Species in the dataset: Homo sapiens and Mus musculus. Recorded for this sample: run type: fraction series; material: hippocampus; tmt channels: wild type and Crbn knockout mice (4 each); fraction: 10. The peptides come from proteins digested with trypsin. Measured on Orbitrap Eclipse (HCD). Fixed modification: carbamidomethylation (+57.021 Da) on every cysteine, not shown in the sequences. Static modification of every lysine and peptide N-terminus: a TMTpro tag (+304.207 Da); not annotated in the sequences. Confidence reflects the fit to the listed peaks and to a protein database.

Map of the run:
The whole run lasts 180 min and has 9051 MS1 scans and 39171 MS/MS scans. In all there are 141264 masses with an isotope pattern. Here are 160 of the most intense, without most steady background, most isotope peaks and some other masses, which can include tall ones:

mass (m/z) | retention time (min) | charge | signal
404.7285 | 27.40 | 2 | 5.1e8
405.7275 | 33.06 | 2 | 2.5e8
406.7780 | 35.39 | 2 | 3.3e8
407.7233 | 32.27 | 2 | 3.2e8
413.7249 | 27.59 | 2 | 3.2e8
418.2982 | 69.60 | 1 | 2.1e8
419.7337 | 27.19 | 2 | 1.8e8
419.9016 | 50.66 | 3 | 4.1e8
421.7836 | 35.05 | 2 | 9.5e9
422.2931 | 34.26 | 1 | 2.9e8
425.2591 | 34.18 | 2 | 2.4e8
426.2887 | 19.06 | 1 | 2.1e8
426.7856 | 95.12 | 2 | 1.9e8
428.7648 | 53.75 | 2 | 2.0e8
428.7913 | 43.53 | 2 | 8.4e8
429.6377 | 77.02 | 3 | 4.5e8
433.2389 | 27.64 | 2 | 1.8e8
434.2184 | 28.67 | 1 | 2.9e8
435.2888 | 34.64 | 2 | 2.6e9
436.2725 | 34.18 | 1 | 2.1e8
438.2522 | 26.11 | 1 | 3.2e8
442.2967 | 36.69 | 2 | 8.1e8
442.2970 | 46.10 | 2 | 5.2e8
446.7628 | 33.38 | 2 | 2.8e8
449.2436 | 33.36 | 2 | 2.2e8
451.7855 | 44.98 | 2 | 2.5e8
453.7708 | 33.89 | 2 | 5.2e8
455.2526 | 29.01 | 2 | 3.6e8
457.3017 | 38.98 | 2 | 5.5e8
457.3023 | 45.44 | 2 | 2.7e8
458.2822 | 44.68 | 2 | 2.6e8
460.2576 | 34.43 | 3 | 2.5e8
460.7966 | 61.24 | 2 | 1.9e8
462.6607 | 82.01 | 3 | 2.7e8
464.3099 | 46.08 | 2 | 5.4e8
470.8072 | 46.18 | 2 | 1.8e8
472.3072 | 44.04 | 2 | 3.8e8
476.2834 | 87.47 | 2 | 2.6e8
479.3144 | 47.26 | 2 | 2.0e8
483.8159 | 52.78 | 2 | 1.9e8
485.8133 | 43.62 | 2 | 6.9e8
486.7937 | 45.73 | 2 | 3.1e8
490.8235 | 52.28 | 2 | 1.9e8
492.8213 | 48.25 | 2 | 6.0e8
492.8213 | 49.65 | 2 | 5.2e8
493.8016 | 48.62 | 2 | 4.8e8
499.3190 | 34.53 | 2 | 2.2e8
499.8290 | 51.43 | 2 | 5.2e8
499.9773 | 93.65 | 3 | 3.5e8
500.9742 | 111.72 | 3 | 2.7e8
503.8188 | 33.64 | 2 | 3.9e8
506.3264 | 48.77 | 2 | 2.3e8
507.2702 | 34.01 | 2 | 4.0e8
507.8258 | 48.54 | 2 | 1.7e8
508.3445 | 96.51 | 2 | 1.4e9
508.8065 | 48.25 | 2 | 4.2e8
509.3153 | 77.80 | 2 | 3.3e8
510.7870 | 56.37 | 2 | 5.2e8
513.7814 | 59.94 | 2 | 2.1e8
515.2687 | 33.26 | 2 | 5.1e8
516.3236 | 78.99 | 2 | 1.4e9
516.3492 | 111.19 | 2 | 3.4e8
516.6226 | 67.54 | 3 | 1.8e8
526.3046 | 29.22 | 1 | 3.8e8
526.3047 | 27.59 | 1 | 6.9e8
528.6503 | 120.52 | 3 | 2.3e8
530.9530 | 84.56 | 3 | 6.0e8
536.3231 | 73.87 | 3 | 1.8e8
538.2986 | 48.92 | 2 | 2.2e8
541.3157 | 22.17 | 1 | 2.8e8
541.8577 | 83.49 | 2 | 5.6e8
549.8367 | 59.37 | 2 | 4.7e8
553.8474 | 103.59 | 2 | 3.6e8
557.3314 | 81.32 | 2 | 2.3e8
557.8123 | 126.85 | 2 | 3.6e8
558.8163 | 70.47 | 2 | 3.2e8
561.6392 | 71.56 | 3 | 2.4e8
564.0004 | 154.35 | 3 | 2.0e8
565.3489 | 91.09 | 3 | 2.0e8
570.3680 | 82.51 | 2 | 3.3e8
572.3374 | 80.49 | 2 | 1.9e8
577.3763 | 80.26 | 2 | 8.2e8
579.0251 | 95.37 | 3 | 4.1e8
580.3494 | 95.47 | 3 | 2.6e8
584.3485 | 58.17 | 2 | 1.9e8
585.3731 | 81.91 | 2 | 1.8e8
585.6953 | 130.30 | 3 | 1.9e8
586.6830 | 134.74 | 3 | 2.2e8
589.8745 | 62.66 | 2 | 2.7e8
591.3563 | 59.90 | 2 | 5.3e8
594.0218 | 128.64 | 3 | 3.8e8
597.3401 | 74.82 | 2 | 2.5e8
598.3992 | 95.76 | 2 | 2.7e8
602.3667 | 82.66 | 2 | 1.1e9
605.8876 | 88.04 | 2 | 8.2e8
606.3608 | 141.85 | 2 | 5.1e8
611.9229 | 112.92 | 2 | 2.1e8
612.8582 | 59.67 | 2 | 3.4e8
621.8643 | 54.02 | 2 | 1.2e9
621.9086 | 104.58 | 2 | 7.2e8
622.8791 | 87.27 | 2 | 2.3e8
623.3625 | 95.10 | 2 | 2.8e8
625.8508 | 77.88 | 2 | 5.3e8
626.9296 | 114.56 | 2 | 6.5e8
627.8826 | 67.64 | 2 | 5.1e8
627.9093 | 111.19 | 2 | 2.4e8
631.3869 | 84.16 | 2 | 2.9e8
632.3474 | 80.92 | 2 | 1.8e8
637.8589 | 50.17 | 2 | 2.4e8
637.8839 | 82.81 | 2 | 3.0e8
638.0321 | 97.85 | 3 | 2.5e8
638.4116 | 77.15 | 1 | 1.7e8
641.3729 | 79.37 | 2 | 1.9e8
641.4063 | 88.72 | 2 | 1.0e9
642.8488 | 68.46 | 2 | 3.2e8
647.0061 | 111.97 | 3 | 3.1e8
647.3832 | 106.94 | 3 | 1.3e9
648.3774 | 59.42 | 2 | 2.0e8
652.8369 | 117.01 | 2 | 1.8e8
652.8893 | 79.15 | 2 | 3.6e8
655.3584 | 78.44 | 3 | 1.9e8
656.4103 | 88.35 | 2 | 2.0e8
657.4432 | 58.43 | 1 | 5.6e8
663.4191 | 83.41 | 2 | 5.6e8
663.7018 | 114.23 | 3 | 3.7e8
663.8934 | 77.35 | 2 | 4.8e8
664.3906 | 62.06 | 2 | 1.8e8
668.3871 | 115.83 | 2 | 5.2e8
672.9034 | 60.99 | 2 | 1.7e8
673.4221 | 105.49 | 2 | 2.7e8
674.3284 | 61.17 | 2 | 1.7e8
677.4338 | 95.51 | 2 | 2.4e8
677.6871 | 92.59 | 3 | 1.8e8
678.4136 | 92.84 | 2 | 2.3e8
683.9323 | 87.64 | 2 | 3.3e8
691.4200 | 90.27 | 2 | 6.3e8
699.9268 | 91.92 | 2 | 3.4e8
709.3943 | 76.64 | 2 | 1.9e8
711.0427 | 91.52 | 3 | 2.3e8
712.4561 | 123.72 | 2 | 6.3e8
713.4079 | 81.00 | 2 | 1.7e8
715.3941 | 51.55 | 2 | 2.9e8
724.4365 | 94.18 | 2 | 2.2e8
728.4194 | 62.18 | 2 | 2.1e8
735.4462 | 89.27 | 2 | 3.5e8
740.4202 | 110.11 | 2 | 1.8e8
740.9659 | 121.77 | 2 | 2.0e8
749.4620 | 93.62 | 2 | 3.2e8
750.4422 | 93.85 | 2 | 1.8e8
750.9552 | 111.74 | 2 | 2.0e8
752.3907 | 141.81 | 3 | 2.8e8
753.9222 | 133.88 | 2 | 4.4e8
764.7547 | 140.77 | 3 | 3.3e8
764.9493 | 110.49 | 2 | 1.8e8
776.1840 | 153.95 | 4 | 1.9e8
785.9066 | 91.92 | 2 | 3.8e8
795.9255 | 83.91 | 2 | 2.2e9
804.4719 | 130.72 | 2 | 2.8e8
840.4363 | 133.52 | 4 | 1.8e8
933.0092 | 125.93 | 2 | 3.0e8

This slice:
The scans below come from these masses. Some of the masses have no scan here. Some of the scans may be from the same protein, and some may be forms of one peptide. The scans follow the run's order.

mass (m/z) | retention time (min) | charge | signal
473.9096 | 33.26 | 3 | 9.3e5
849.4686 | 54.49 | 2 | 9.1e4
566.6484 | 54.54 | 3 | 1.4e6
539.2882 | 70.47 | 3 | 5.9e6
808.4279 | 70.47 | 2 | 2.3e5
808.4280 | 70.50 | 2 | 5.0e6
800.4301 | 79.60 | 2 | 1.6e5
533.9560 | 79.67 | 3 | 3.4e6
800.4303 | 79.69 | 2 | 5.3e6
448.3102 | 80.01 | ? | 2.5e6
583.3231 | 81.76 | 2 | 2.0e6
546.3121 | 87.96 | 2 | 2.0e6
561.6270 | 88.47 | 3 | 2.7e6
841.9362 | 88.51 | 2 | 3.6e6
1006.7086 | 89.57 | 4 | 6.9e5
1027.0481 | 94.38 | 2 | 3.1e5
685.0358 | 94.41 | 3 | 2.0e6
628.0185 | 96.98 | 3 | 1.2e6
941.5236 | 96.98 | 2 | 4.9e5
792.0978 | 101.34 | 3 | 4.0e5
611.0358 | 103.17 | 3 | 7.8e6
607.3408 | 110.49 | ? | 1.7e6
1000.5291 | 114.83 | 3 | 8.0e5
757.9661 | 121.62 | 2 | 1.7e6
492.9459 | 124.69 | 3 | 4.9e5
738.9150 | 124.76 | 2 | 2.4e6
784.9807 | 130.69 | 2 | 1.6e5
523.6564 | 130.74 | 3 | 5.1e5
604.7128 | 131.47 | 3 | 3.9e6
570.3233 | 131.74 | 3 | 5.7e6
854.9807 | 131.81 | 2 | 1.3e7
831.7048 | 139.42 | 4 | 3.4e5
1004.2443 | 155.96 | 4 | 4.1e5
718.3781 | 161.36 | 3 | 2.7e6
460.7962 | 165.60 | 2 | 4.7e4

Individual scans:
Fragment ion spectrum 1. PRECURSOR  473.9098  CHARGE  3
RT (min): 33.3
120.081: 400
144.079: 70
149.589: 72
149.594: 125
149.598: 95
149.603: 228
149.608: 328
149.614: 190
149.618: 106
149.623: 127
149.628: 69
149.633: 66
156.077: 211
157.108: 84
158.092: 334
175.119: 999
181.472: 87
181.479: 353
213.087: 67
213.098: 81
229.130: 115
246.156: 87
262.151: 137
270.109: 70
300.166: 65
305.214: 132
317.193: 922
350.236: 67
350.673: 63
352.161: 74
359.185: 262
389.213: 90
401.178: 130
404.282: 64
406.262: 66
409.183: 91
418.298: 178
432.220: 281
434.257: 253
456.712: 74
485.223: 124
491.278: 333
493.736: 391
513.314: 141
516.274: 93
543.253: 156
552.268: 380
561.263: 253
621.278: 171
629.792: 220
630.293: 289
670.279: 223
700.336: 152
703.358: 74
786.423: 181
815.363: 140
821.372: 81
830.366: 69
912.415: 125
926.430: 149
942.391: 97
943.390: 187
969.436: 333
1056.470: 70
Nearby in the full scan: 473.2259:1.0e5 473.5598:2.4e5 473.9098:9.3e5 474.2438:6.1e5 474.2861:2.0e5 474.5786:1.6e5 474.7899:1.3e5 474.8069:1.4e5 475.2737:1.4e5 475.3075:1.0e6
Fragment assignments:
ion	m/z
y1 +R	175.119
y2 +A	246.156
y3 +A	317.193
y4 +D	432.220
y5 +E	561.263
y6 2+ +R	359.185
y9 2+ +GPD	493.736
b1 +E	434.257
b2 +G	491.278
b4 +PD	703.358
b7 2+ +RED	552.268
y1-H2O	157.108
y1-NH3	158.092
y2-NH3	229.130
y3-NH3	300.166
y5-H2O	543.253
y6-NH3	700.336
y6-NH3 2+	350.673
y7-NH3	815.363
y8-NH3	912.415
y8-NH3 2+	456.712
y9-NH3	969.436
y9-NH3 2+	485.223
a1	406.262
int(PD)	213.087
int(GPD)	270.109
int(DRE)	401.178
whole tag	305.214
Proposed sequence: EGPDREDAAR
P(correct): 99%
Competing matches: none

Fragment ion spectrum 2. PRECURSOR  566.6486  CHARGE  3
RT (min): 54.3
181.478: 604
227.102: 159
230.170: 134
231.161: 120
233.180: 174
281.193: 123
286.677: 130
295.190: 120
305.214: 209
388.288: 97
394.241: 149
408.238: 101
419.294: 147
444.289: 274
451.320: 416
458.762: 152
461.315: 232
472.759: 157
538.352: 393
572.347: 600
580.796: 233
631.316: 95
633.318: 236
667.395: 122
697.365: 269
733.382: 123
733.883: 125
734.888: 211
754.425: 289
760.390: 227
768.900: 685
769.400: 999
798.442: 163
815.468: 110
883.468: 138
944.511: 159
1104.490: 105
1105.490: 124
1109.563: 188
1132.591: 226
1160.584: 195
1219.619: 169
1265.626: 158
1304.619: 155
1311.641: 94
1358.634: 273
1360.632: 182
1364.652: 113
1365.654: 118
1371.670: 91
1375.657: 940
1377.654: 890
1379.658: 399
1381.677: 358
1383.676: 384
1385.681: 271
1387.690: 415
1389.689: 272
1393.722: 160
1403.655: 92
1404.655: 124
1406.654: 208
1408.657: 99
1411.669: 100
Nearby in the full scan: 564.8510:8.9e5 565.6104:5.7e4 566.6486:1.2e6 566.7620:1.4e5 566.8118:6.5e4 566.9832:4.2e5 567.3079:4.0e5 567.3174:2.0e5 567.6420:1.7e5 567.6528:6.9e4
Fragment assignments:
ion	m/z
y1 +K	451.320
y2 +S	538.352
y3 +E	667.395
y4 +S	754.425
y5 +E	883.468
y7 +PE	1109.563
b1 +R	461.315
b1 2+	231.161
b2 2+ +Q	295.190
b4 +PE	815.468
b4 2+	408.238
b5 +E	944.511
b5 2+	472.759
b7 +SE	1160.584
b7 2+	580.796
y8-H2O	1219.619
b2-NH3	572.347
b2-NH3 2+	286.677
b4-NH3	798.442
a7	1132.591
whole tag	305.214
Proposed sequence: RQPEESESK
P(correct): 99%
Competing matches: none

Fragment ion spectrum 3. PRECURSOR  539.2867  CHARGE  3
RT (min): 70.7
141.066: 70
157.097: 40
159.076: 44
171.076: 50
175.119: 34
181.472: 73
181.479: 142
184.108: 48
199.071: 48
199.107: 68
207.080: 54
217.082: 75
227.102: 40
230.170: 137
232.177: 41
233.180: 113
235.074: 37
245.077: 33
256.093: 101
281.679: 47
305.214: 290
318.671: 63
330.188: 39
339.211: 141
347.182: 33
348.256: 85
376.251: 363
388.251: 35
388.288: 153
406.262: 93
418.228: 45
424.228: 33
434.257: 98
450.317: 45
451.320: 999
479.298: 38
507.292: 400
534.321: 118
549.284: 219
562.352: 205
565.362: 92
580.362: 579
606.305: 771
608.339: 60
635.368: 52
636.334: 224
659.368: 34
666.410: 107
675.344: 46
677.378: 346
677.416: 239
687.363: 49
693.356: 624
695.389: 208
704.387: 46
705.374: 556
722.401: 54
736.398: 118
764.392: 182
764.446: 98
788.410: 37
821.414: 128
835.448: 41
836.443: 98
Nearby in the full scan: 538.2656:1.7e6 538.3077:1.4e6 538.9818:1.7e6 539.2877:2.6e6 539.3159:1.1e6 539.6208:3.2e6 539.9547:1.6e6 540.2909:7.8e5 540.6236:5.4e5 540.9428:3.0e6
Fragment assignments:
ion	m/z
y1 +K	451.320
y2 +E	580.362
y3 +P	677.416
y3 2+	339.211
y4 +S	764.446
b1 +E	434.257
b2 +D	549.284
b3 +G	606.305
b4 +V	705.374
y2-H2O	562.352
y2-H2O 2+	281.679
b4-H2O	687.363
b5-CH4SO	788.410
a1	406.262
a4	677.378
int(GV)	157.097
int(PE-CO)	199.107
int(M[Oxidation]S-CO)	207.080
int(PE)	227.102
int(M[Oxidation]S)	235.074
whole tag	305.214
Proposed sequence: EDGVM[Oxidation]SPEK
P(correct): 99%
Competing matches: none

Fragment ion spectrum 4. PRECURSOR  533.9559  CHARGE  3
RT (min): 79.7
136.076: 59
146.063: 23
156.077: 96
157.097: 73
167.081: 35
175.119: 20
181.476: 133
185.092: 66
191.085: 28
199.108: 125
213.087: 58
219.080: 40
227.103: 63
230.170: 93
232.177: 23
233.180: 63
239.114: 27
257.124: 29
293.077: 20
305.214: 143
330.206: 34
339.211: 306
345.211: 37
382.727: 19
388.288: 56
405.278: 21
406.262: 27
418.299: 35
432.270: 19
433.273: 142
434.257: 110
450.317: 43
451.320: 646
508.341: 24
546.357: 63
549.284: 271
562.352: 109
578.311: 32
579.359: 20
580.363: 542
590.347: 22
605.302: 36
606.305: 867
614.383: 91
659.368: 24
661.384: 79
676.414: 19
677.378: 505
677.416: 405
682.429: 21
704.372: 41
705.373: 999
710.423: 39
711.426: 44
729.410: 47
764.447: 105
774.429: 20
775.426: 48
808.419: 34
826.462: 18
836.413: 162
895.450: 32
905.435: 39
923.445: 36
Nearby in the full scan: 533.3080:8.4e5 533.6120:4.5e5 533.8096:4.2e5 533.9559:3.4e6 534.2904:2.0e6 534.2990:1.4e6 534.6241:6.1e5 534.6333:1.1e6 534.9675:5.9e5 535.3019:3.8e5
Relative to scan 3, the neutral mass is about 15.99 Da lighter. Recurring here: that scan's b2, b3, b4, y1, y2, y3, y3 2+ and y4.
Fragment assignments:
ion	m/z
y1 +K	451.320
y2 +E	580.363
y3 +P	677.416
y3 2+	339.211
y4 +S	764.447
y4 2+	382.727
b1 +E	434.257
b2 +D	549.284
b3 +G	606.305
b4 +V	705.373
b5 +M	836.413
b6 +S	923.445
y2-H2O	562.352
y3-H2O 2+	330.206
b6-H2O	905.435
a1	406.262
a3	578.311
a4	677.378
a5	808.419
a6	895.450
int(GV)	157.097
int(SP-H2O)	167.081
int(SP)	185.092
int(MS-CO)	191.085
int(PE-CO)	199.108
int(MS)	219.080
int(PE)	227.103
whole tag	305.214
Proposed sequence: EDGVMSPEK
P(correct): 99%
Competing matches: none

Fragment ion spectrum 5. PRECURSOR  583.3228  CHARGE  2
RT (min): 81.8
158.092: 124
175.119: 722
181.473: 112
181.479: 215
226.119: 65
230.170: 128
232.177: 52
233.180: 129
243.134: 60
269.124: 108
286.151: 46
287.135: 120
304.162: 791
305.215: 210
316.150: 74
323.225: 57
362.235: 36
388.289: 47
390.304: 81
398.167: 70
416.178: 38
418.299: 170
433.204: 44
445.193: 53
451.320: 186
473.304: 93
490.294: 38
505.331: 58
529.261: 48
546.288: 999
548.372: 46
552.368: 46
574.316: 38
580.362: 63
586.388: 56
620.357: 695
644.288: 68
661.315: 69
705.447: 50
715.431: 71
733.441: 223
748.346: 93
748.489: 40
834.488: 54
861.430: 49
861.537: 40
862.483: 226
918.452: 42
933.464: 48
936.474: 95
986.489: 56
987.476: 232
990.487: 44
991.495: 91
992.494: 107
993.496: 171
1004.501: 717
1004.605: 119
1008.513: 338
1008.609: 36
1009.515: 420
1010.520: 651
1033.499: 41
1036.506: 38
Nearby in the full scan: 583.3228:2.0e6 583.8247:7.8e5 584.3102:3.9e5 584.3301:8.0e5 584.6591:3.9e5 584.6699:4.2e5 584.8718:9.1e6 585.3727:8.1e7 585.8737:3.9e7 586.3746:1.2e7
Fragment assignments:
ion	m/z
y1 +R	175.119
y2 +E	304.162
y3 +E	433.204
y4 +L	546.288
y5 +D	661.315
y6 +S	748.346
b1 +I	418.299
b2 +S	505.331
b3 +D	620.357
b4 +L	733.441
b5 +E	862.483
y1-NH3	158.092
y2-H2O	286.151
y2-NH3	287.135
y3-NH3	416.178
y4-NH3	529.261
y5-NH3	644.288
b4-H2O	715.431
a1	390.304
a4	705.447
a5	834.488
precursor-H2O 2+	574.316
int(LE)	243.134
int(SDL)	316.150
int(SDLE)	445.193
whole tag	305.215
Proposed sequence: ISDLEER
P(correct): 40%
Competing matches: LSDIEER, probability 40%; LSDLEER, probability 15%
Mass alone cannot separate the I and L versions.

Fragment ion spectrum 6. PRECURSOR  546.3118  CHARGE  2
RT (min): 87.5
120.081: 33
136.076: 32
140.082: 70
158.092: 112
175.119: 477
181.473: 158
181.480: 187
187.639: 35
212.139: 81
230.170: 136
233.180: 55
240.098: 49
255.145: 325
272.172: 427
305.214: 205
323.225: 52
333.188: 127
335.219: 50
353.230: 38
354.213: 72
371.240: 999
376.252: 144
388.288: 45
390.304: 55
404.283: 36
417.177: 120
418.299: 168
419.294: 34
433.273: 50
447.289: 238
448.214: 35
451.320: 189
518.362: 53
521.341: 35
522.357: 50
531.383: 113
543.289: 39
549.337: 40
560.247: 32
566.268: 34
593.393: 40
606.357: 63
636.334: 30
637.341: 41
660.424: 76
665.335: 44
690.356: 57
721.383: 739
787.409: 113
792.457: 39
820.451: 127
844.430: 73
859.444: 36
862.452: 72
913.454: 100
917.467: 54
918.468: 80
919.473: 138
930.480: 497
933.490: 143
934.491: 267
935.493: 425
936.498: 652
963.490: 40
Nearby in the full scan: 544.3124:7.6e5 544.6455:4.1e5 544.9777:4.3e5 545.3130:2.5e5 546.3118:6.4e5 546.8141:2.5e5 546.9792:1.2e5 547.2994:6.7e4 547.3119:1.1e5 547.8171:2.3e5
Fragment assignments:
ion	m/z
y1 +R	175.119
y2 +P	272.172
y3 +V	371.240
y5 +GD	543.289
y6 +F	690.356
b2 +PF	549.337
b3 +G	606.357
b4 +D	721.383
b5 +V	820.451
y1-NH3	158.092
y2-NH3	255.145
y3-H2O	353.230
y3-NH3	354.213
a2	521.341
a5	792.457
Imm-F	120.081
whole tag	305.214
Proposed sequence: PFGDVPR
P(correct): 99%
Competing matches: none

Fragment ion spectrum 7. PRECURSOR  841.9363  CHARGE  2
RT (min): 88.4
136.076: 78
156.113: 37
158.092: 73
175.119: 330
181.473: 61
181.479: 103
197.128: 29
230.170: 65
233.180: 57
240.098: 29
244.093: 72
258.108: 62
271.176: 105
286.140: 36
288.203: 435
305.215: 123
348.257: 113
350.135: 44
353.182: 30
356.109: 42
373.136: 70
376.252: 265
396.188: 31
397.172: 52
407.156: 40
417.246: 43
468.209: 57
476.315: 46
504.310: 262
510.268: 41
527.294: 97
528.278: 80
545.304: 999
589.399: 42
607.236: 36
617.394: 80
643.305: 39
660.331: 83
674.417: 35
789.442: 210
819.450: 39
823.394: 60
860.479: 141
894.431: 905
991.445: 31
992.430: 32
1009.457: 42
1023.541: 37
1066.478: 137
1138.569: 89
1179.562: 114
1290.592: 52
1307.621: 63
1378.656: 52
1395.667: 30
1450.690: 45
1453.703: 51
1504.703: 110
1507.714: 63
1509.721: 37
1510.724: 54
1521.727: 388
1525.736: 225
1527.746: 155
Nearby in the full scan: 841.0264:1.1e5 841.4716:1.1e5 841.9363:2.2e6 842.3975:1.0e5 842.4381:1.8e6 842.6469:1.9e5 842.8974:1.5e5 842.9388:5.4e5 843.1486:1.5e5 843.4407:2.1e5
Fragment assignments:
ion	m/z
y1 +R	175.119
y2 +I	288.203
y3 +E	417.246
y4 +Q	545.304
y5 +D	660.331
y6 +Y	823.394
y7 +A	894.431
y8 +D	1009.457
y9 +G	1066.478
y10 +L	1179.562
y11 +Q	1307.621
b1 +A	376.252
b2 +Q	504.310
b3 +L	617.394
b4 +G	674.417
b5 +D	789.442
b6 +A	860.479
b7 +Y	1023.541
b8 +D	1138.569
b10 +QE	1395.667
y1-NH3	158.092
y2-NH3	271.176
y4-H2O	527.294
y4-NH3	528.278
y5-NH3	643.305
y8-H2O	991.445
y8-NH3	992.430
y11-NH3	1290.592
b10-NH3	1378.656
a1	348.257
a2	476.315
a3	589.399
int(QE-H2O)	240.098
int(DQ)	244.093
int(QE)	258.108
int(LGD)	286.140
int(DAY)	350.135
int(DQE)	373.136
int(YDQ)	407.156
Imm-Y	136.076
whole tag	305.215
Proposed sequence: AQLGDAYDQEIR
P(correct): 99%
Competing matches: none

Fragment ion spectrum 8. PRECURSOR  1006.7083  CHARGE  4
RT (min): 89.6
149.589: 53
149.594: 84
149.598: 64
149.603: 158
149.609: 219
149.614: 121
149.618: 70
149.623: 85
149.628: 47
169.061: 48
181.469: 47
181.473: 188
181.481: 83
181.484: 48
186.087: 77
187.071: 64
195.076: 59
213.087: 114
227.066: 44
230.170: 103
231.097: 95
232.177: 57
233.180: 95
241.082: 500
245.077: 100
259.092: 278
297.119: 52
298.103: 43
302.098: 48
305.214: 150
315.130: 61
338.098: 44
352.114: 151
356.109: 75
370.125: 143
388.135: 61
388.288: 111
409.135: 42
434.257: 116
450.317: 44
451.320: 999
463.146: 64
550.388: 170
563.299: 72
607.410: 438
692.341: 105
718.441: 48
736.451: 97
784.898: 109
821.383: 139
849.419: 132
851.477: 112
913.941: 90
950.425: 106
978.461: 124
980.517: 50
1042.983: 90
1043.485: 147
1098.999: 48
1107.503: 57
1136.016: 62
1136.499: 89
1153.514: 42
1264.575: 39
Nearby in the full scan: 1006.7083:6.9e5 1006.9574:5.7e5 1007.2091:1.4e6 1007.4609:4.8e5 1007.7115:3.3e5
Fragment assignments:
ion	m/z
y1 +K	451.320
y2 +V	550.388
y3 +G	607.410
y4 +E	736.451
y5 +D	851.477
y6 +E	980.517
b1 +E	434.257
b2 +E	563.299
b3 +E	692.341
b4 +E	821.383
b5 +E	950.425
b7 +GE	1136.499
b8 2+ +K	784.898
b9 2+ +E	849.419
b10 2+ +E	913.941
b11 2+ +E	978.461
b12 2+ +E	1042.983
b13 2+ +E	1107.503
b14 2+ +G	1136.016
b16 2+ +QE	1264.575
y4-H2O	718.441
b13-NH3 2+	1098.999
int(EG-H2O)	169.061
int(GQ)	186.087
int(EG)	187.071
int(ED-H2O)	227.066
int(EE-CO)	231.097
int(EE-H2O)	241.082
int(ED)	245.077
int(EE)	259.092
int(EGQ-H2O)	297.119
int(DEG)	302.098
int(EGQ)	315.130
int(EEE-H2O)	370.125
int(EEE)	388.135
whole tag	305.214
b12 2+ 13C	1043.485
Proposed sequence: EEEEEGEKEEEEEGQEEEEEEDEGVK
P(correct): 99%
Competing matches: none

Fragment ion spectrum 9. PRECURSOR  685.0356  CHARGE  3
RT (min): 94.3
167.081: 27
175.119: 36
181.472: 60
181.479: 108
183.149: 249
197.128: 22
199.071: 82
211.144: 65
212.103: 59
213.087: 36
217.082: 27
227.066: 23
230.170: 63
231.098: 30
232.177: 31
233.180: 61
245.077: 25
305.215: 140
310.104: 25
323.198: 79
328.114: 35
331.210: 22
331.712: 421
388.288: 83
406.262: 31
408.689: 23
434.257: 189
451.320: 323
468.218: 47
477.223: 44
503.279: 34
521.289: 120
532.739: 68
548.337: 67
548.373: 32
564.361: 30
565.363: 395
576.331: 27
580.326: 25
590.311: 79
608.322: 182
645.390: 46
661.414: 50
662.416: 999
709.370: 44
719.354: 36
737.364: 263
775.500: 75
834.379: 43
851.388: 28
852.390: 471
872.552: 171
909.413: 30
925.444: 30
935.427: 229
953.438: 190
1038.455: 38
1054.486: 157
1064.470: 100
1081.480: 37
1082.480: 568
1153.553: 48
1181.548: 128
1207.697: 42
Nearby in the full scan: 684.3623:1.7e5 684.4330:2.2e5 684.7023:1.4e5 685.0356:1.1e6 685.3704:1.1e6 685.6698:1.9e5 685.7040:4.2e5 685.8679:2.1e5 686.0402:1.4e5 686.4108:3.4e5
Fragment assignments:
ion	m/z
y1 +K	451.320
y2 +N	565.363
y3 +P	662.416
y3 2+	331.712
y4 +L	775.500
y5 +P	872.552
b1 +E	434.257
b2 +S	521.289
b3 +S	608.322
b4 +E	737.364
b5 +D	852.390
b6 +T	953.438
b7 +E	1082.480
b8 +V	1181.548
y2-NH3	548.337
y3-NH3	645.390
y3-NH3 2+	323.198
b2-H2O	503.279
b3-H2O	590.311
b4-H2O	719.354
b5-H2O	834.379
b6-H2O	935.427
b7-H2O	1064.470
a1	406.262
a3	580.326
a4	709.370
a6	925.444
a7	1054.486
a8	1153.553
int(PL-CO)	183.149
int(VP)	197.128
int(SE-H2O)	199.071
int(PL)	211.144
int(PN)	212.103
int(TE-H2O)	213.087
int(SE)	217.082
int(ED-H2O)	227.066
int(TE)	231.098
int(ED)	245.077
whole tag	305.215
Proposed sequence: ESSEDTEVPLPNK
P(correct): 99%
Competing matches: none

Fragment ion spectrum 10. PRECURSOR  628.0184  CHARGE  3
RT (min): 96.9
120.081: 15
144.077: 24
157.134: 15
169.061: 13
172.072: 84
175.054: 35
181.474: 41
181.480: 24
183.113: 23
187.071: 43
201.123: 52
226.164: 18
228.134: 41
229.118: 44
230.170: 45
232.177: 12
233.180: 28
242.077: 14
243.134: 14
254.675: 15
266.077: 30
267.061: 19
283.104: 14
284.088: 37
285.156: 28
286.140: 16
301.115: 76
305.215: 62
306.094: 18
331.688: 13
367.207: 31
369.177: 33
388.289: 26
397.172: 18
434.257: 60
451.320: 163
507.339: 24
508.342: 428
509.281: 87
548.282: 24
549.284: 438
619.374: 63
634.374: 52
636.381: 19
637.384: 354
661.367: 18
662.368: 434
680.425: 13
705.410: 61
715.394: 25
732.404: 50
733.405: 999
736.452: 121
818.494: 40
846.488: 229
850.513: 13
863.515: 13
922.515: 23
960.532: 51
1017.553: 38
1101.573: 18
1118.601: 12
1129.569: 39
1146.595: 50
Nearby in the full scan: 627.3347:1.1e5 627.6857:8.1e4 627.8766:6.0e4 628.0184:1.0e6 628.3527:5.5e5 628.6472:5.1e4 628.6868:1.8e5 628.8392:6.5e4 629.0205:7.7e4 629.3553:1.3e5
Fragment assignments:
ion	m/z
y1 +K	451.320
y1 2+	226.164
y2 +G	508.342
y2 2+	254.675
y3 +E	637.384
y4 +V	736.452
y6 +GE	922.515
b1 +E	434.257
b2 +D	549.284
b3 +I	662.368
b4 +A	733.405
b5 +I	846.488
b6 +N	960.532
b7 +G	1017.553
b8 +E	1146.595
y3-H2O	619.374
b4-H2O	715.394
b8-NH3	1129.569
a3	634.374
a4	705.410
a5	818.494
a8	1118.601
int(NG-CO)	144.077
int(GE-H2O)	169.061
int(NG)	172.072
int(GE)	187.071
int(DI-CO)	201.123
int(IN)	228.134
int(DI)	229.118
int(NGE-H2O)	283.104
int(ING)	285.156
int(GEV)	286.140
int(NGE)	301.115
whole tag	305.215
Proposed sequence: EDIAINGEVEGK
P(correct): 99%
Competing matches: none

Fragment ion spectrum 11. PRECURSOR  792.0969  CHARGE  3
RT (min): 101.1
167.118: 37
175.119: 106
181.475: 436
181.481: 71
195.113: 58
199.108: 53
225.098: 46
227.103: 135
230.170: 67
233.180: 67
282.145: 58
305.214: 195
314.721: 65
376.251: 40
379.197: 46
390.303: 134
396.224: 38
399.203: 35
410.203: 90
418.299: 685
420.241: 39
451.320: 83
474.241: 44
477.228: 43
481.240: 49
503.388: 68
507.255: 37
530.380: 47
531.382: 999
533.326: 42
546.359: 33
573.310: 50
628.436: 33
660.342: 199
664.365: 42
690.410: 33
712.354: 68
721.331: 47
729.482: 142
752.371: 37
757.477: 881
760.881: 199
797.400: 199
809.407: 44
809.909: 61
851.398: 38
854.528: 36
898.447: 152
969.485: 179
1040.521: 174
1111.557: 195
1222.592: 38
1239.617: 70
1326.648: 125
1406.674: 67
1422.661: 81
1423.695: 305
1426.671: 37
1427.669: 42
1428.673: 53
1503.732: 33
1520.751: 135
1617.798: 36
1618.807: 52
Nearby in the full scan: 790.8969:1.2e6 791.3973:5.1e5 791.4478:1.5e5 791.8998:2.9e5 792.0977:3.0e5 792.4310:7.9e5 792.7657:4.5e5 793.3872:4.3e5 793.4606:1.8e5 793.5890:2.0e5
Fragment assignments:
ion	m/z
y1 +R	175.119
y4 +QNG	474.241
y5 +V	573.310
y6 +S	660.342
y7 +H	797.400
y7 2+	399.203
y8 +T	898.447
y9 +A	969.485
y10 +A	1040.521
y11 +A	1111.557
y12 +Q	1239.617
y13 +S	1326.648
y14 +P	1423.695
y14 2+	712.354
y15 +P	1520.751
y15 2+	760.881
y16 +P	1617.798
y16 2+	809.407
b1 +L	418.299
b2 +L	531.382
b3 +P	628.436
b4 +E	757.477
b5 +P	854.528
y12-NH3	1222.592
y14-NH3	1406.674
y15-NH3	1503.732
y15-NH3 2+	752.371
a1	390.303
a2	503.388
a4	729.482
int(PP-CO)	167.118
int(PP)	195.113
int(PE-CO)	199.108
int(HS)	225.098
int(PE)	227.103
int(PPS)	282.145
int(PPPS)	379.197
int(PPSQ)	410.203
int(PPSQA)	481.240
int(PPPSQ)	507.255
whole tag	305.214
y16 2+ 13C	809.909
y16 13C	1618.807
Proposed sequence: LLPEPPPSQAAATHSVQNGR
P(correct): 99%
Competing matches: none

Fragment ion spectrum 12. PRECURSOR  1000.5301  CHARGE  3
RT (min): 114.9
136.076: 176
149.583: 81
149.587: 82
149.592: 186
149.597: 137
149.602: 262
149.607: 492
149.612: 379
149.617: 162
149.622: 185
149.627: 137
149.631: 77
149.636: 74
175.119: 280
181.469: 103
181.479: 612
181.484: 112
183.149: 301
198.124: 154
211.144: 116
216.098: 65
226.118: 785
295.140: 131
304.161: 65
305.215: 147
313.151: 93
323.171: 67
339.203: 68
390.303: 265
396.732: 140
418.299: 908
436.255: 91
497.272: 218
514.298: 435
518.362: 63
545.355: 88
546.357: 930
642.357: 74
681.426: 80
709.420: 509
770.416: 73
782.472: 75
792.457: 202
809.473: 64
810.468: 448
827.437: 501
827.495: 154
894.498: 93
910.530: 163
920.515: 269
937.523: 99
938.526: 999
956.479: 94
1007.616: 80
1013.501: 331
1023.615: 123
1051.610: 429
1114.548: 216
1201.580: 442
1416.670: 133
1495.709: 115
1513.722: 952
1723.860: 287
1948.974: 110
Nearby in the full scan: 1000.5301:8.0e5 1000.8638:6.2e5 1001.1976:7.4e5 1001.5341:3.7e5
Fragment assignments:
ion	m/z
y1 +R	175.119
y2 +E	304.161
y4 +PL	514.298
y5 +Q	642.357
y7 +GA	770.416
y8 +G	827.437
y9 +E	956.479
y10 +G	1013.501
y11 +T	1114.548
y12 +S	1201.580
y14 +SQ	1416.670
y15 +P	1513.722
y17 +PL	1723.860
y19 +PQ	1948.974
b1 +I	418.299
b2 +Q	546.357
b3 +Y	709.420
b4 +T	810.468
b5 +Q	938.526
b6 +I	1051.610
y4-NH3	497.272
y15-H2O	1495.709
b4-H2O	792.457
b5-H2O	920.515
a1	390.303
a2	518.362
a3	681.426
a4	782.472
a5	910.530
a6	1023.615
int(IP-CO)	183.149
int(PQ-CO)	198.124
int(IP)	211.144
int(SQ)	216.098
int(PQ)	226.118
int(PSQ-H2O)	295.140
int(PSQ)	313.151
int(PQP)	323.171
int(QIP)	339.203
int(IPQP)	436.255
Imm-Y	136.076
whole tag	305.215
Proposed sequence: IQYTQIPQPLPSQSTGEGGAQPLER
P(correct): 99%
Competing matches: none

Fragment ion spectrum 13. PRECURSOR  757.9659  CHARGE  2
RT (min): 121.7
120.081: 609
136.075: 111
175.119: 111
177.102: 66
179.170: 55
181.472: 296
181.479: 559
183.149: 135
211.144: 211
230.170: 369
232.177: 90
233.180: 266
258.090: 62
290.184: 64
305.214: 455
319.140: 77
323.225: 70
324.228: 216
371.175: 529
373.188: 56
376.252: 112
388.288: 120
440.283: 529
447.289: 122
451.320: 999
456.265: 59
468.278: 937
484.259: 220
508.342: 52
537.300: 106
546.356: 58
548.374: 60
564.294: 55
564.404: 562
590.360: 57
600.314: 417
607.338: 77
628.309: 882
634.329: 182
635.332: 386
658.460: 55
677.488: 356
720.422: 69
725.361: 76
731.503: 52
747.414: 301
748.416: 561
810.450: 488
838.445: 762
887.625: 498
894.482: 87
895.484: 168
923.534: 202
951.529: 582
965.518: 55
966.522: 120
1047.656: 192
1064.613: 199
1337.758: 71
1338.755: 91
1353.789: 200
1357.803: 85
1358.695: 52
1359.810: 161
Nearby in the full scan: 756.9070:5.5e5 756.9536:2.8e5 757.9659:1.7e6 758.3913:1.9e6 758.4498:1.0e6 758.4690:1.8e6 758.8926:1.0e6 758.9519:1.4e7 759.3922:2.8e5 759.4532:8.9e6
Fragment assignments:
ion	m/z
y1 +K	451.320
y2 +I	564.404
y3 +L	677.488
y5 +PL	887.625
y6 +C	1047.656
b1 +Y	468.278
b2 +C	628.309
b3 +P	725.361
b4 +L	838.445
b5 +L	951.529
b6 +I	1064.613
a1	440.283
a2	600.314
a4	810.450
a5	923.534
int(PL-CO)	183.149
int(PL)	211.144
int(CP)	258.090
int(PLL)	324.228
int(CPL)	371.175
int(CPLL)	484.259
Imm-Y	136.075
whole tag	305.214
Proposed sequence: YCPLLIK
P(correct): 90%
Competing matches: YCPLLLK, probability 5%
Mass alone cannot separate the I and L versions.

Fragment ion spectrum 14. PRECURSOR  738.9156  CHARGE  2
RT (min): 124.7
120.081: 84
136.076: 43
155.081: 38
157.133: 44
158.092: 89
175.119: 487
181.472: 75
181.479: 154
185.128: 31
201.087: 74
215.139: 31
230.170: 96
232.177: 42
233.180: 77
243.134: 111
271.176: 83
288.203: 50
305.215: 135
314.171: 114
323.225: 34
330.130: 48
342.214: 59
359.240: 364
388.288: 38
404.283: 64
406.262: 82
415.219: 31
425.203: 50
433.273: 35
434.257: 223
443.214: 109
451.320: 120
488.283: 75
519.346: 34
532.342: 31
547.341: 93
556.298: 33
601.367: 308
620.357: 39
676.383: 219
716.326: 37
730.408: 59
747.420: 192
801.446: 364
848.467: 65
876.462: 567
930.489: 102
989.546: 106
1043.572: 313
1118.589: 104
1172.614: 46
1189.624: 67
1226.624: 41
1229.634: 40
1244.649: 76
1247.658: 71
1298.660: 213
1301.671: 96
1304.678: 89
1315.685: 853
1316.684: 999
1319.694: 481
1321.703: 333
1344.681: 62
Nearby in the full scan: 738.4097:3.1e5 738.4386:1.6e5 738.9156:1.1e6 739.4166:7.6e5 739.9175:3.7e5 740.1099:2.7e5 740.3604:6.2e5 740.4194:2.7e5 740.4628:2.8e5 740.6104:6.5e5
Fragment assignments:
ion	m/z
y1 +R	175.119
y2 +L	288.203
y3 +A	359.240
y4 +Q[Deamidated]	488.283
y5 +I	601.367
y6 +E	730.408
y7 +A	801.446
y8 +E	930.489
y9 +I	1043.572
b1 +E	434.257
b2 +I	547.341
b3 +E	676.383
b4 +A	747.420
b5 +E	876.462
b6 +I	989.546
b7 +Q[Deamidated]	1118.589
b8 +A	1189.624
y1-NH3	158.092
y2-NH3	271.176
y3-NH3	342.214
a1	406.262
a2	519.346
a5	848.467
int(AL-CO)	157.133
int(AL)	185.128
int(EA)	201.087
int(IE-CO)	215.139
int(IE)	243.134
int(IEA)	314.171
int(EAE)	330.130
int(IEAE)	443.214
whole tag	305.215
Proposed sequence: EIEAEIQ[Deamidated]ALR
P(correct): 99%
Competing matches: none

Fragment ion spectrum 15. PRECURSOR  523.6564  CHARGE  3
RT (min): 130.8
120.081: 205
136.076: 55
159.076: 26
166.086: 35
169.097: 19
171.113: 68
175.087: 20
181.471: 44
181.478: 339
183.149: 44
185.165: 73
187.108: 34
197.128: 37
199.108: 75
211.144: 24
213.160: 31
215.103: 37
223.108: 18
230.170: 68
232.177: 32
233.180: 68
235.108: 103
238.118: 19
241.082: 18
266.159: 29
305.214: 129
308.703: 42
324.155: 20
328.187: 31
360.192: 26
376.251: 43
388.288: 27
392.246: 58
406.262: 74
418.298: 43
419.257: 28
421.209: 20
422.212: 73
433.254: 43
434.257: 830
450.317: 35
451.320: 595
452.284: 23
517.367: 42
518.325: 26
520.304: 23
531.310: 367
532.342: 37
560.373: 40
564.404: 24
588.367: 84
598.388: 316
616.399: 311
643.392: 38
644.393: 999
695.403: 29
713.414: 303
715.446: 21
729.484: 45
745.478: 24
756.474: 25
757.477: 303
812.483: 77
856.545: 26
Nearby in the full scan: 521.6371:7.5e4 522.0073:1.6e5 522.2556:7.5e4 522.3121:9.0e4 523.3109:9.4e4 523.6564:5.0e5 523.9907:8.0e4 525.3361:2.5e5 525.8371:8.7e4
Fragment assignments:
ion	m/z
y1 +K	451.320
y2 +F	598.388
y3 +D	713.414
y4 +V	812.483
b1 +E	434.257
b2 +P	531.310
b3 +I	644.393
b4 +L	757.477
b5 +V	856.545
y3-H2O	695.403
a1	406.262
a3	616.399
a4	729.484
int(PI-CO)	183.149
int(LV-CO)	185.165
int(VD-CO)	187.108
int(PI)	211.144
int(LV)	213.160
int(VD)	215.103
int(LVD)	328.187
Imm-F	120.081
whole tag	305.214
Proposed sequence: EPILVDFK
P(correct): 99%
Competing matches: none

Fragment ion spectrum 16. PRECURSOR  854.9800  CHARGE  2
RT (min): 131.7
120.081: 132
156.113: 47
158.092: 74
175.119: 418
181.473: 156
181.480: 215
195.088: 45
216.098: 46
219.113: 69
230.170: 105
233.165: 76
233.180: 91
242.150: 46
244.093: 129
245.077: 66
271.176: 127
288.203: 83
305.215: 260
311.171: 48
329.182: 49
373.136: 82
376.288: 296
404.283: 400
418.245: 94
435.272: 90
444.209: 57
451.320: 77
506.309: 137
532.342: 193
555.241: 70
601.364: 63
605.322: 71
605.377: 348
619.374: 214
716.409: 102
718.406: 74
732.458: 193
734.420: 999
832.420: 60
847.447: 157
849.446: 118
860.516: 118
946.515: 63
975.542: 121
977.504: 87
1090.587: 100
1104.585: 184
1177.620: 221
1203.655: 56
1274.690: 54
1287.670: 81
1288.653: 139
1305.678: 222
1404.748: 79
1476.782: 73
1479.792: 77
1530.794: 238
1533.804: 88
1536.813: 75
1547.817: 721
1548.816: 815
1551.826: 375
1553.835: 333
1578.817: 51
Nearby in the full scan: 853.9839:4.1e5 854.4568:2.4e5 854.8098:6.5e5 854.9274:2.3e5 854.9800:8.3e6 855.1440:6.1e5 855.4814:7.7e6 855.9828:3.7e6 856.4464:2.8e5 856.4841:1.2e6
Fragment assignments:
ion	m/z
y1 +R	175.119
y2 +L	288.203
y3 +F	435.272
y4 +A	506.309
y5 +V	605.377
y6 +E	734.420
y7 +D	849.446
y8 +Q	977.504
y9 +L	1090.587
y10 +S	1177.620
y11 +Q	1305.678
b1 +V	404.283
b2 +Q	532.342
b3 +S	619.374
b4 +L	732.458
b5 +Q	860.516
b6 +D	975.542
b7 +E	1104.585
b8 +V	1203.655
b9 +A	1274.690
y1-NH3	158.092
y2-NH3	271.176
y3-NH3	418.245
y6-H2O	716.409
y7-NH3	832.420
y11-H2O	1287.670
y11-NH3	1288.653
b3-H2O	601.364
a1	376.288
int(QS)	216.098
int(AF)	219.113
int(LQ)	242.150
int(QD)	244.093
int(DE)	245.077
int(QSL-H2O)	311.171
int(QSL)	329.182
int(QDE)	373.136
int(SLQD)	444.209
Imm-F	120.081
whole tag	305.215
Proposed sequence: VQSLQDEVAFLR
P(correct): 99%
Competing matches: none

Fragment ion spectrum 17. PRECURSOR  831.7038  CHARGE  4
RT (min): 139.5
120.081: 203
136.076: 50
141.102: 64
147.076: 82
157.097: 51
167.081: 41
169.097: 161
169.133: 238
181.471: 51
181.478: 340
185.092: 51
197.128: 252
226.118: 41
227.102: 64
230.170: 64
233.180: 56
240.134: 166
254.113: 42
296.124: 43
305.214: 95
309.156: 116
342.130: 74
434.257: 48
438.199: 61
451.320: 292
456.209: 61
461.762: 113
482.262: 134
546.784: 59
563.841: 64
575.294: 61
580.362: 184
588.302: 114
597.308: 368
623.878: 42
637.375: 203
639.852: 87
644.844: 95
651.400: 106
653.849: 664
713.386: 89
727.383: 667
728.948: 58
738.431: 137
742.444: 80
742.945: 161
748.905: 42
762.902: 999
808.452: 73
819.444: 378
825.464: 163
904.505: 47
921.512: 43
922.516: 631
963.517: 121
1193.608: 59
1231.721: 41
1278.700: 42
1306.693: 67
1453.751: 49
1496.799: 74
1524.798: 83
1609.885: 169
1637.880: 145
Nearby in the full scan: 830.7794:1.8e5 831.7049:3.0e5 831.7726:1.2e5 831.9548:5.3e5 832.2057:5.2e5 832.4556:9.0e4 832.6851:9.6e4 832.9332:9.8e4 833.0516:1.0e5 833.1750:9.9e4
Fragment assignments:
ion	m/z
y1 +K	451.320
y2 +E	580.362
y3 +A	651.400
y4 +S	738.431
y5 +S	825.464
y6 +P	922.516
y6 2+	461.762
y9 +PVI	1231.721
b7	963.517
b7 2+	482.262
b8 2+ +E	546.784
b9 +T	1193.608
b9 2+	597.308
b10 +L	1306.693
b10 2+	653.849
b11 +F	1453.751
b11 2+	727.383
b12 +A	1524.798
b12 2+	762.902
b13 +L	1637.880
b13 2+	819.444
y6-H2O	904.505
b9-H2O 2+	588.302
b10-H2O 2+	644.844
a10	1278.700
a12	1496.799
a13	1609.885
int(PA-CO)	141.102
int(PS-CO)	157.097
int(PS-H2O)	167.081
int(PA)	169.097
int(PV-CO)	169.133
int(PS)	185.092
int(PV)	197.128
int(EP)	227.102
int(PAA)	240.134
int(PAASE)	456.209
Imm-F	120.081
whole tag	305.214
Proposed sequence: RGSGSVDETLFALPAASEPVIPSSAEK
P(correct): 99%
Competing matches: none

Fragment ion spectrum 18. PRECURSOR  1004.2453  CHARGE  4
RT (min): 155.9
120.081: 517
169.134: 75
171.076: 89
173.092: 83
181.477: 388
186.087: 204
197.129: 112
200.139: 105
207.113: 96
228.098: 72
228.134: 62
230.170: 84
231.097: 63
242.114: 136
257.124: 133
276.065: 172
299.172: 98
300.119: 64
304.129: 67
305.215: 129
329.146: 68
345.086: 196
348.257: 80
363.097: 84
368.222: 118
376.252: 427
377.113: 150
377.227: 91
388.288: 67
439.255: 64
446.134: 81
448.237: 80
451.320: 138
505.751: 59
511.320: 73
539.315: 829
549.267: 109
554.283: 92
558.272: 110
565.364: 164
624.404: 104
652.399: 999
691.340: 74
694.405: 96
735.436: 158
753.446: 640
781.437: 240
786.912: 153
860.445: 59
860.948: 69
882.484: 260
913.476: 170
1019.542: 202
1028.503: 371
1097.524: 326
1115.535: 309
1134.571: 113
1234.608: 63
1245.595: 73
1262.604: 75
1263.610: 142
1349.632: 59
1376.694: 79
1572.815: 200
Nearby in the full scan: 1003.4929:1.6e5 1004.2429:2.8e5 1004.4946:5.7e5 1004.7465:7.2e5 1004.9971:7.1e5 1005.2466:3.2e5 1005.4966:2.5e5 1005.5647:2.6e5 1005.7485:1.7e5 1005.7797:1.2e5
Fragment assignments:
ion	m/z
y1 +K	451.320
y2 +N	565.364
y3 +E	694.405
y4 +S	781.437
y5 +T	882.484
y6 +H	1019.542
y7 +D	1134.571
y8 +E	1263.610
y9 +L	1376.694
y11 +PV	1572.815
y11 2+	786.912
y12 2+ +F	860.445
b1 +A	376.252
b2 +Y	539.315
b3 +I	652.399
b4 +T	753.446
b5 +C	913.476
b6 +D	1028.503
b7 +S	1115.535
b8 +F	1262.604
b9 +S	1349.632
y8-H2O	1245.595
b4-H2O	735.436
b7-H2O	1097.524
a1	348.257
a2	511.320
a3	624.404
a8	1234.608
int(PV-CO)	169.134
int(AT)	173.092
int(AN)	186.087
int(PV)	197.129
int(NI-CO)	200.139
int(NI)	228.134
int(TE)	231.097
int(AAN)	257.124
int(CD)	276.065
int(ANI)	299.172
int(CDS-H2O)	345.086
int(CDS)	363.097
int(TCD)	377.113
int(PVLE)	439.255
int(PVLED)	554.283
int(PVLEDH)	691.340
Imm-F	120.081
whole tag	305.215
y12 2+ 13C	860.948
Proposed sequence: AYITCDSFSSATESTAANIFPVLEDHTSENK
P(correct): 99%
Competing matches: none

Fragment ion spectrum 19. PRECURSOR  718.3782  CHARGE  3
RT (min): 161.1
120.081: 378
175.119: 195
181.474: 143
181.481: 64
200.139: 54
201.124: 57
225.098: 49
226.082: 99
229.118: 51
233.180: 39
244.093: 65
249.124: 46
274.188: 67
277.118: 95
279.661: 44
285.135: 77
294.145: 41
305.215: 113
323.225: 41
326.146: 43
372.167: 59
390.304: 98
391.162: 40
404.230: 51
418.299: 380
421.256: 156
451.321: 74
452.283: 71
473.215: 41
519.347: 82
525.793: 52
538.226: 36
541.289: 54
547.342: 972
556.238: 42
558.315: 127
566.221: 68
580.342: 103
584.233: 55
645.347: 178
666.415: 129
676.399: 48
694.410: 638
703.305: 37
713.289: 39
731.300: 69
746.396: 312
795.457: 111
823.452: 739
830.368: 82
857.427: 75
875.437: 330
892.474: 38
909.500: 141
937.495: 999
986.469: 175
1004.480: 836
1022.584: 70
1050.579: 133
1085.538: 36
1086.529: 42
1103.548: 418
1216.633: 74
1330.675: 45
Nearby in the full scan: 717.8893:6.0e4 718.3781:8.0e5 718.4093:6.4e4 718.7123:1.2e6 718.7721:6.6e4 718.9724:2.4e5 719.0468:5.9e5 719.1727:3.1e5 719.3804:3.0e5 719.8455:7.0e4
Fragment assignments:
ion	m/z
y1 +R	175.119
y2 +V	274.188
y3 +F	421.256
y4 +H	558.315
y4 2+	279.661
y5 +S	645.347
y6 +T	746.396
y7 +E	875.437
y8 +E	1004.480
y9 +V	1103.548
y10 +L	1216.633
y11 +N	1330.675
b1 +L	418.299
b2 +E	547.342
b3 +F	694.410
b4 +E	823.452
b5 +N	937.495
b6 +L	1050.579
y3-NH3	404.230
y4-NH3	541.289
y7-H2O	857.427
y8-H2O	986.469
y9-H2O	1085.538
y9-NH3	1086.529
b3-H2O	676.399
a1	390.304
a2	519.347
a3	666.415
a4	795.457
a5	909.500
a6	1022.584
int(VE-CO)	201.124
int(SH)	225.098
int(EN-H2O)	226.082
int(VE)	229.118
int(EN)	244.093
int(EF-CO)	249.124
int(EF)	277.118
int(HF)	285.135
int(TSH)	326.146
int(SHF)	372.167
int(FEN)	391.162
int(TSHF)	473.215
Imm-F	120.081
whole tag	305.215
Proposed sequence: LEFENLVEETSHFVR
P(correct): 99%
Competing matches: none

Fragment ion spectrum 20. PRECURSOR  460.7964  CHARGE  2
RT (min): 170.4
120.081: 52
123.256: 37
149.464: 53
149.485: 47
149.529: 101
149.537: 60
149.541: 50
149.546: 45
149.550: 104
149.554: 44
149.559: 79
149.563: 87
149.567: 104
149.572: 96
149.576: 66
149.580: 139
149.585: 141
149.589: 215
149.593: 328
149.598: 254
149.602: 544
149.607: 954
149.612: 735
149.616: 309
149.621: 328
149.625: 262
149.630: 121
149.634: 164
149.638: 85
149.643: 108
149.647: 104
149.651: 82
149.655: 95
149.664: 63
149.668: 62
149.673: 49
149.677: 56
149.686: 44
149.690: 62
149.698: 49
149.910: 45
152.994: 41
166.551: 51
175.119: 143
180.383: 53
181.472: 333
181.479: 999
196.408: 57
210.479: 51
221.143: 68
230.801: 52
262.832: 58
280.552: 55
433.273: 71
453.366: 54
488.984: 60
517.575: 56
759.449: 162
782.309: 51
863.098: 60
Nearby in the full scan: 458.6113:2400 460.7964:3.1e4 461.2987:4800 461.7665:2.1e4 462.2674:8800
Fragment assignments: none
Proposed sequence: unidentified

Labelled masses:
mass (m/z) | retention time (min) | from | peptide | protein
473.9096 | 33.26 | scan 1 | EGPDREDAAR | Arhgap31
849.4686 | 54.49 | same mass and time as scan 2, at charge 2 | RQPEESESK | Son
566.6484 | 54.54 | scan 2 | RQPEESESK | Son
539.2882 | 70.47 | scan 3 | EDGVM[Oxidation]SPEK | Rtn4
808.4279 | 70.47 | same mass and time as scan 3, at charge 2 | EDGVM[Oxidation]SPEK | Rtn4
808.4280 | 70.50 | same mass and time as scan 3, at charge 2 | EDGVM[Oxidation]SPEK | Rtn4
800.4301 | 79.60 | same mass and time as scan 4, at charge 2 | EDGVMSPEK | Rtn4
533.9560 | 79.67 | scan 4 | EDGVMSPEK | Rtn4
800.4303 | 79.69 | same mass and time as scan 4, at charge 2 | EDGVMSPEK | Rtn4
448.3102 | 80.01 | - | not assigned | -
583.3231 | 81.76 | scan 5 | ISDLEER (I or L uncertain) | Nefm (or a close relative)
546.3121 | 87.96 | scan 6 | PFGDVPR | Gpc6 (or a close relative)
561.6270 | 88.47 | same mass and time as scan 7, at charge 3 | AQLGDAYDQEIR | Nefm
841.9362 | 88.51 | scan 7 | AQLGDAYDQEIR | Nefm
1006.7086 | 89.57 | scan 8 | EEEEEGEKEEEEEGQEEEEEEDEGVK | Nefm
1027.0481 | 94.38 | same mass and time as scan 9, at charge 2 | ESSEDTEVPLPNK | Son
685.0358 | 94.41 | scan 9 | ESSEDTEVPLPNK | Son
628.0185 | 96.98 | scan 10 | EDIAINGEVEGK | Nefm
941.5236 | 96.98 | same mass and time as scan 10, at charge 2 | EDIAINGEVEGK | Nefm
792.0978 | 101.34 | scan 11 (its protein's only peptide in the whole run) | LLPEPPPSQAAATHSVQNGR | Rell2 (rests on one peptide)
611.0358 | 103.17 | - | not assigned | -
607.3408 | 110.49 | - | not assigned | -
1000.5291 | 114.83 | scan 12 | IQYTQIPQPLPSQSTGEGGAQPLER | Arhgap31
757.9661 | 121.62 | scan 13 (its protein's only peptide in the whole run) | YCPLLIK | Zer1 (or a close relative) (rests on one peptide)
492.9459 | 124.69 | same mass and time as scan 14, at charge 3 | EIEAEIQ[Deamidated]ALR | Nefm
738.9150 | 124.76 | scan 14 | EIEAEIQ[Deamidated]ALR | Nefm
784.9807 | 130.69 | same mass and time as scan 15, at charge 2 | EPILVDFK | Son
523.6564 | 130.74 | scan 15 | EPILVDFK | Son
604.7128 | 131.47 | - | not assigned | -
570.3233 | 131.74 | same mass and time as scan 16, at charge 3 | VQSLQDEVAFLR | Nefm
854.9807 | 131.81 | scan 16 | VQSLQDEVAFLR | Nefm
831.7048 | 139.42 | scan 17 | RGSGSVDETLFALPAASEPVIPSSAEK | Rtn4
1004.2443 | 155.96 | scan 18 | AYITCDSFSSATESTAANIFPVLEDHTSENK | Rtn4
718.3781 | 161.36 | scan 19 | LEFENLVEETSHFVR | Gpc6
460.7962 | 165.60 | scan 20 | not assigned | -

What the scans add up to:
- Scans 1 and 12: 2 peptides of Rho GTPase-activating protein 31 (Arhgap31, A6X8Z5). These scans cover residues 789-798 and 1192-1216 of its 1425 residues.
- Scans 2, 9 and 15: 3 peptides of Protein SON (Son, Q9QX47). These scans cover residues 131-139, 1726-1738 and 2351-2358 of its 2444 residues.
- Scans 3, 4, 17 and 18: 3 peptides of Reticulon-4 (Rtn4, Q99P72). These scans cover residues 163-189, 339-347 and 440-470 of its 1162 residues.
- Scans 5, 7, 8, 10, 14 and 16: 6 peptides of Neurofilament medium polypeptide (Nefm, P08553). These scans cover residues 126-135, 142-153, 222-233, 343-349, 511-536 and 730-741 of its 848 residues. 1 of the peptides could also come from a close relative.
- Scans 6 and 19: 2 peptides of Glypican-6 (Gpc6, Q9R087). These scans cover residues 81-95 and 199-205 of its 555 residues. 1 of the peptides could also come from a close relative.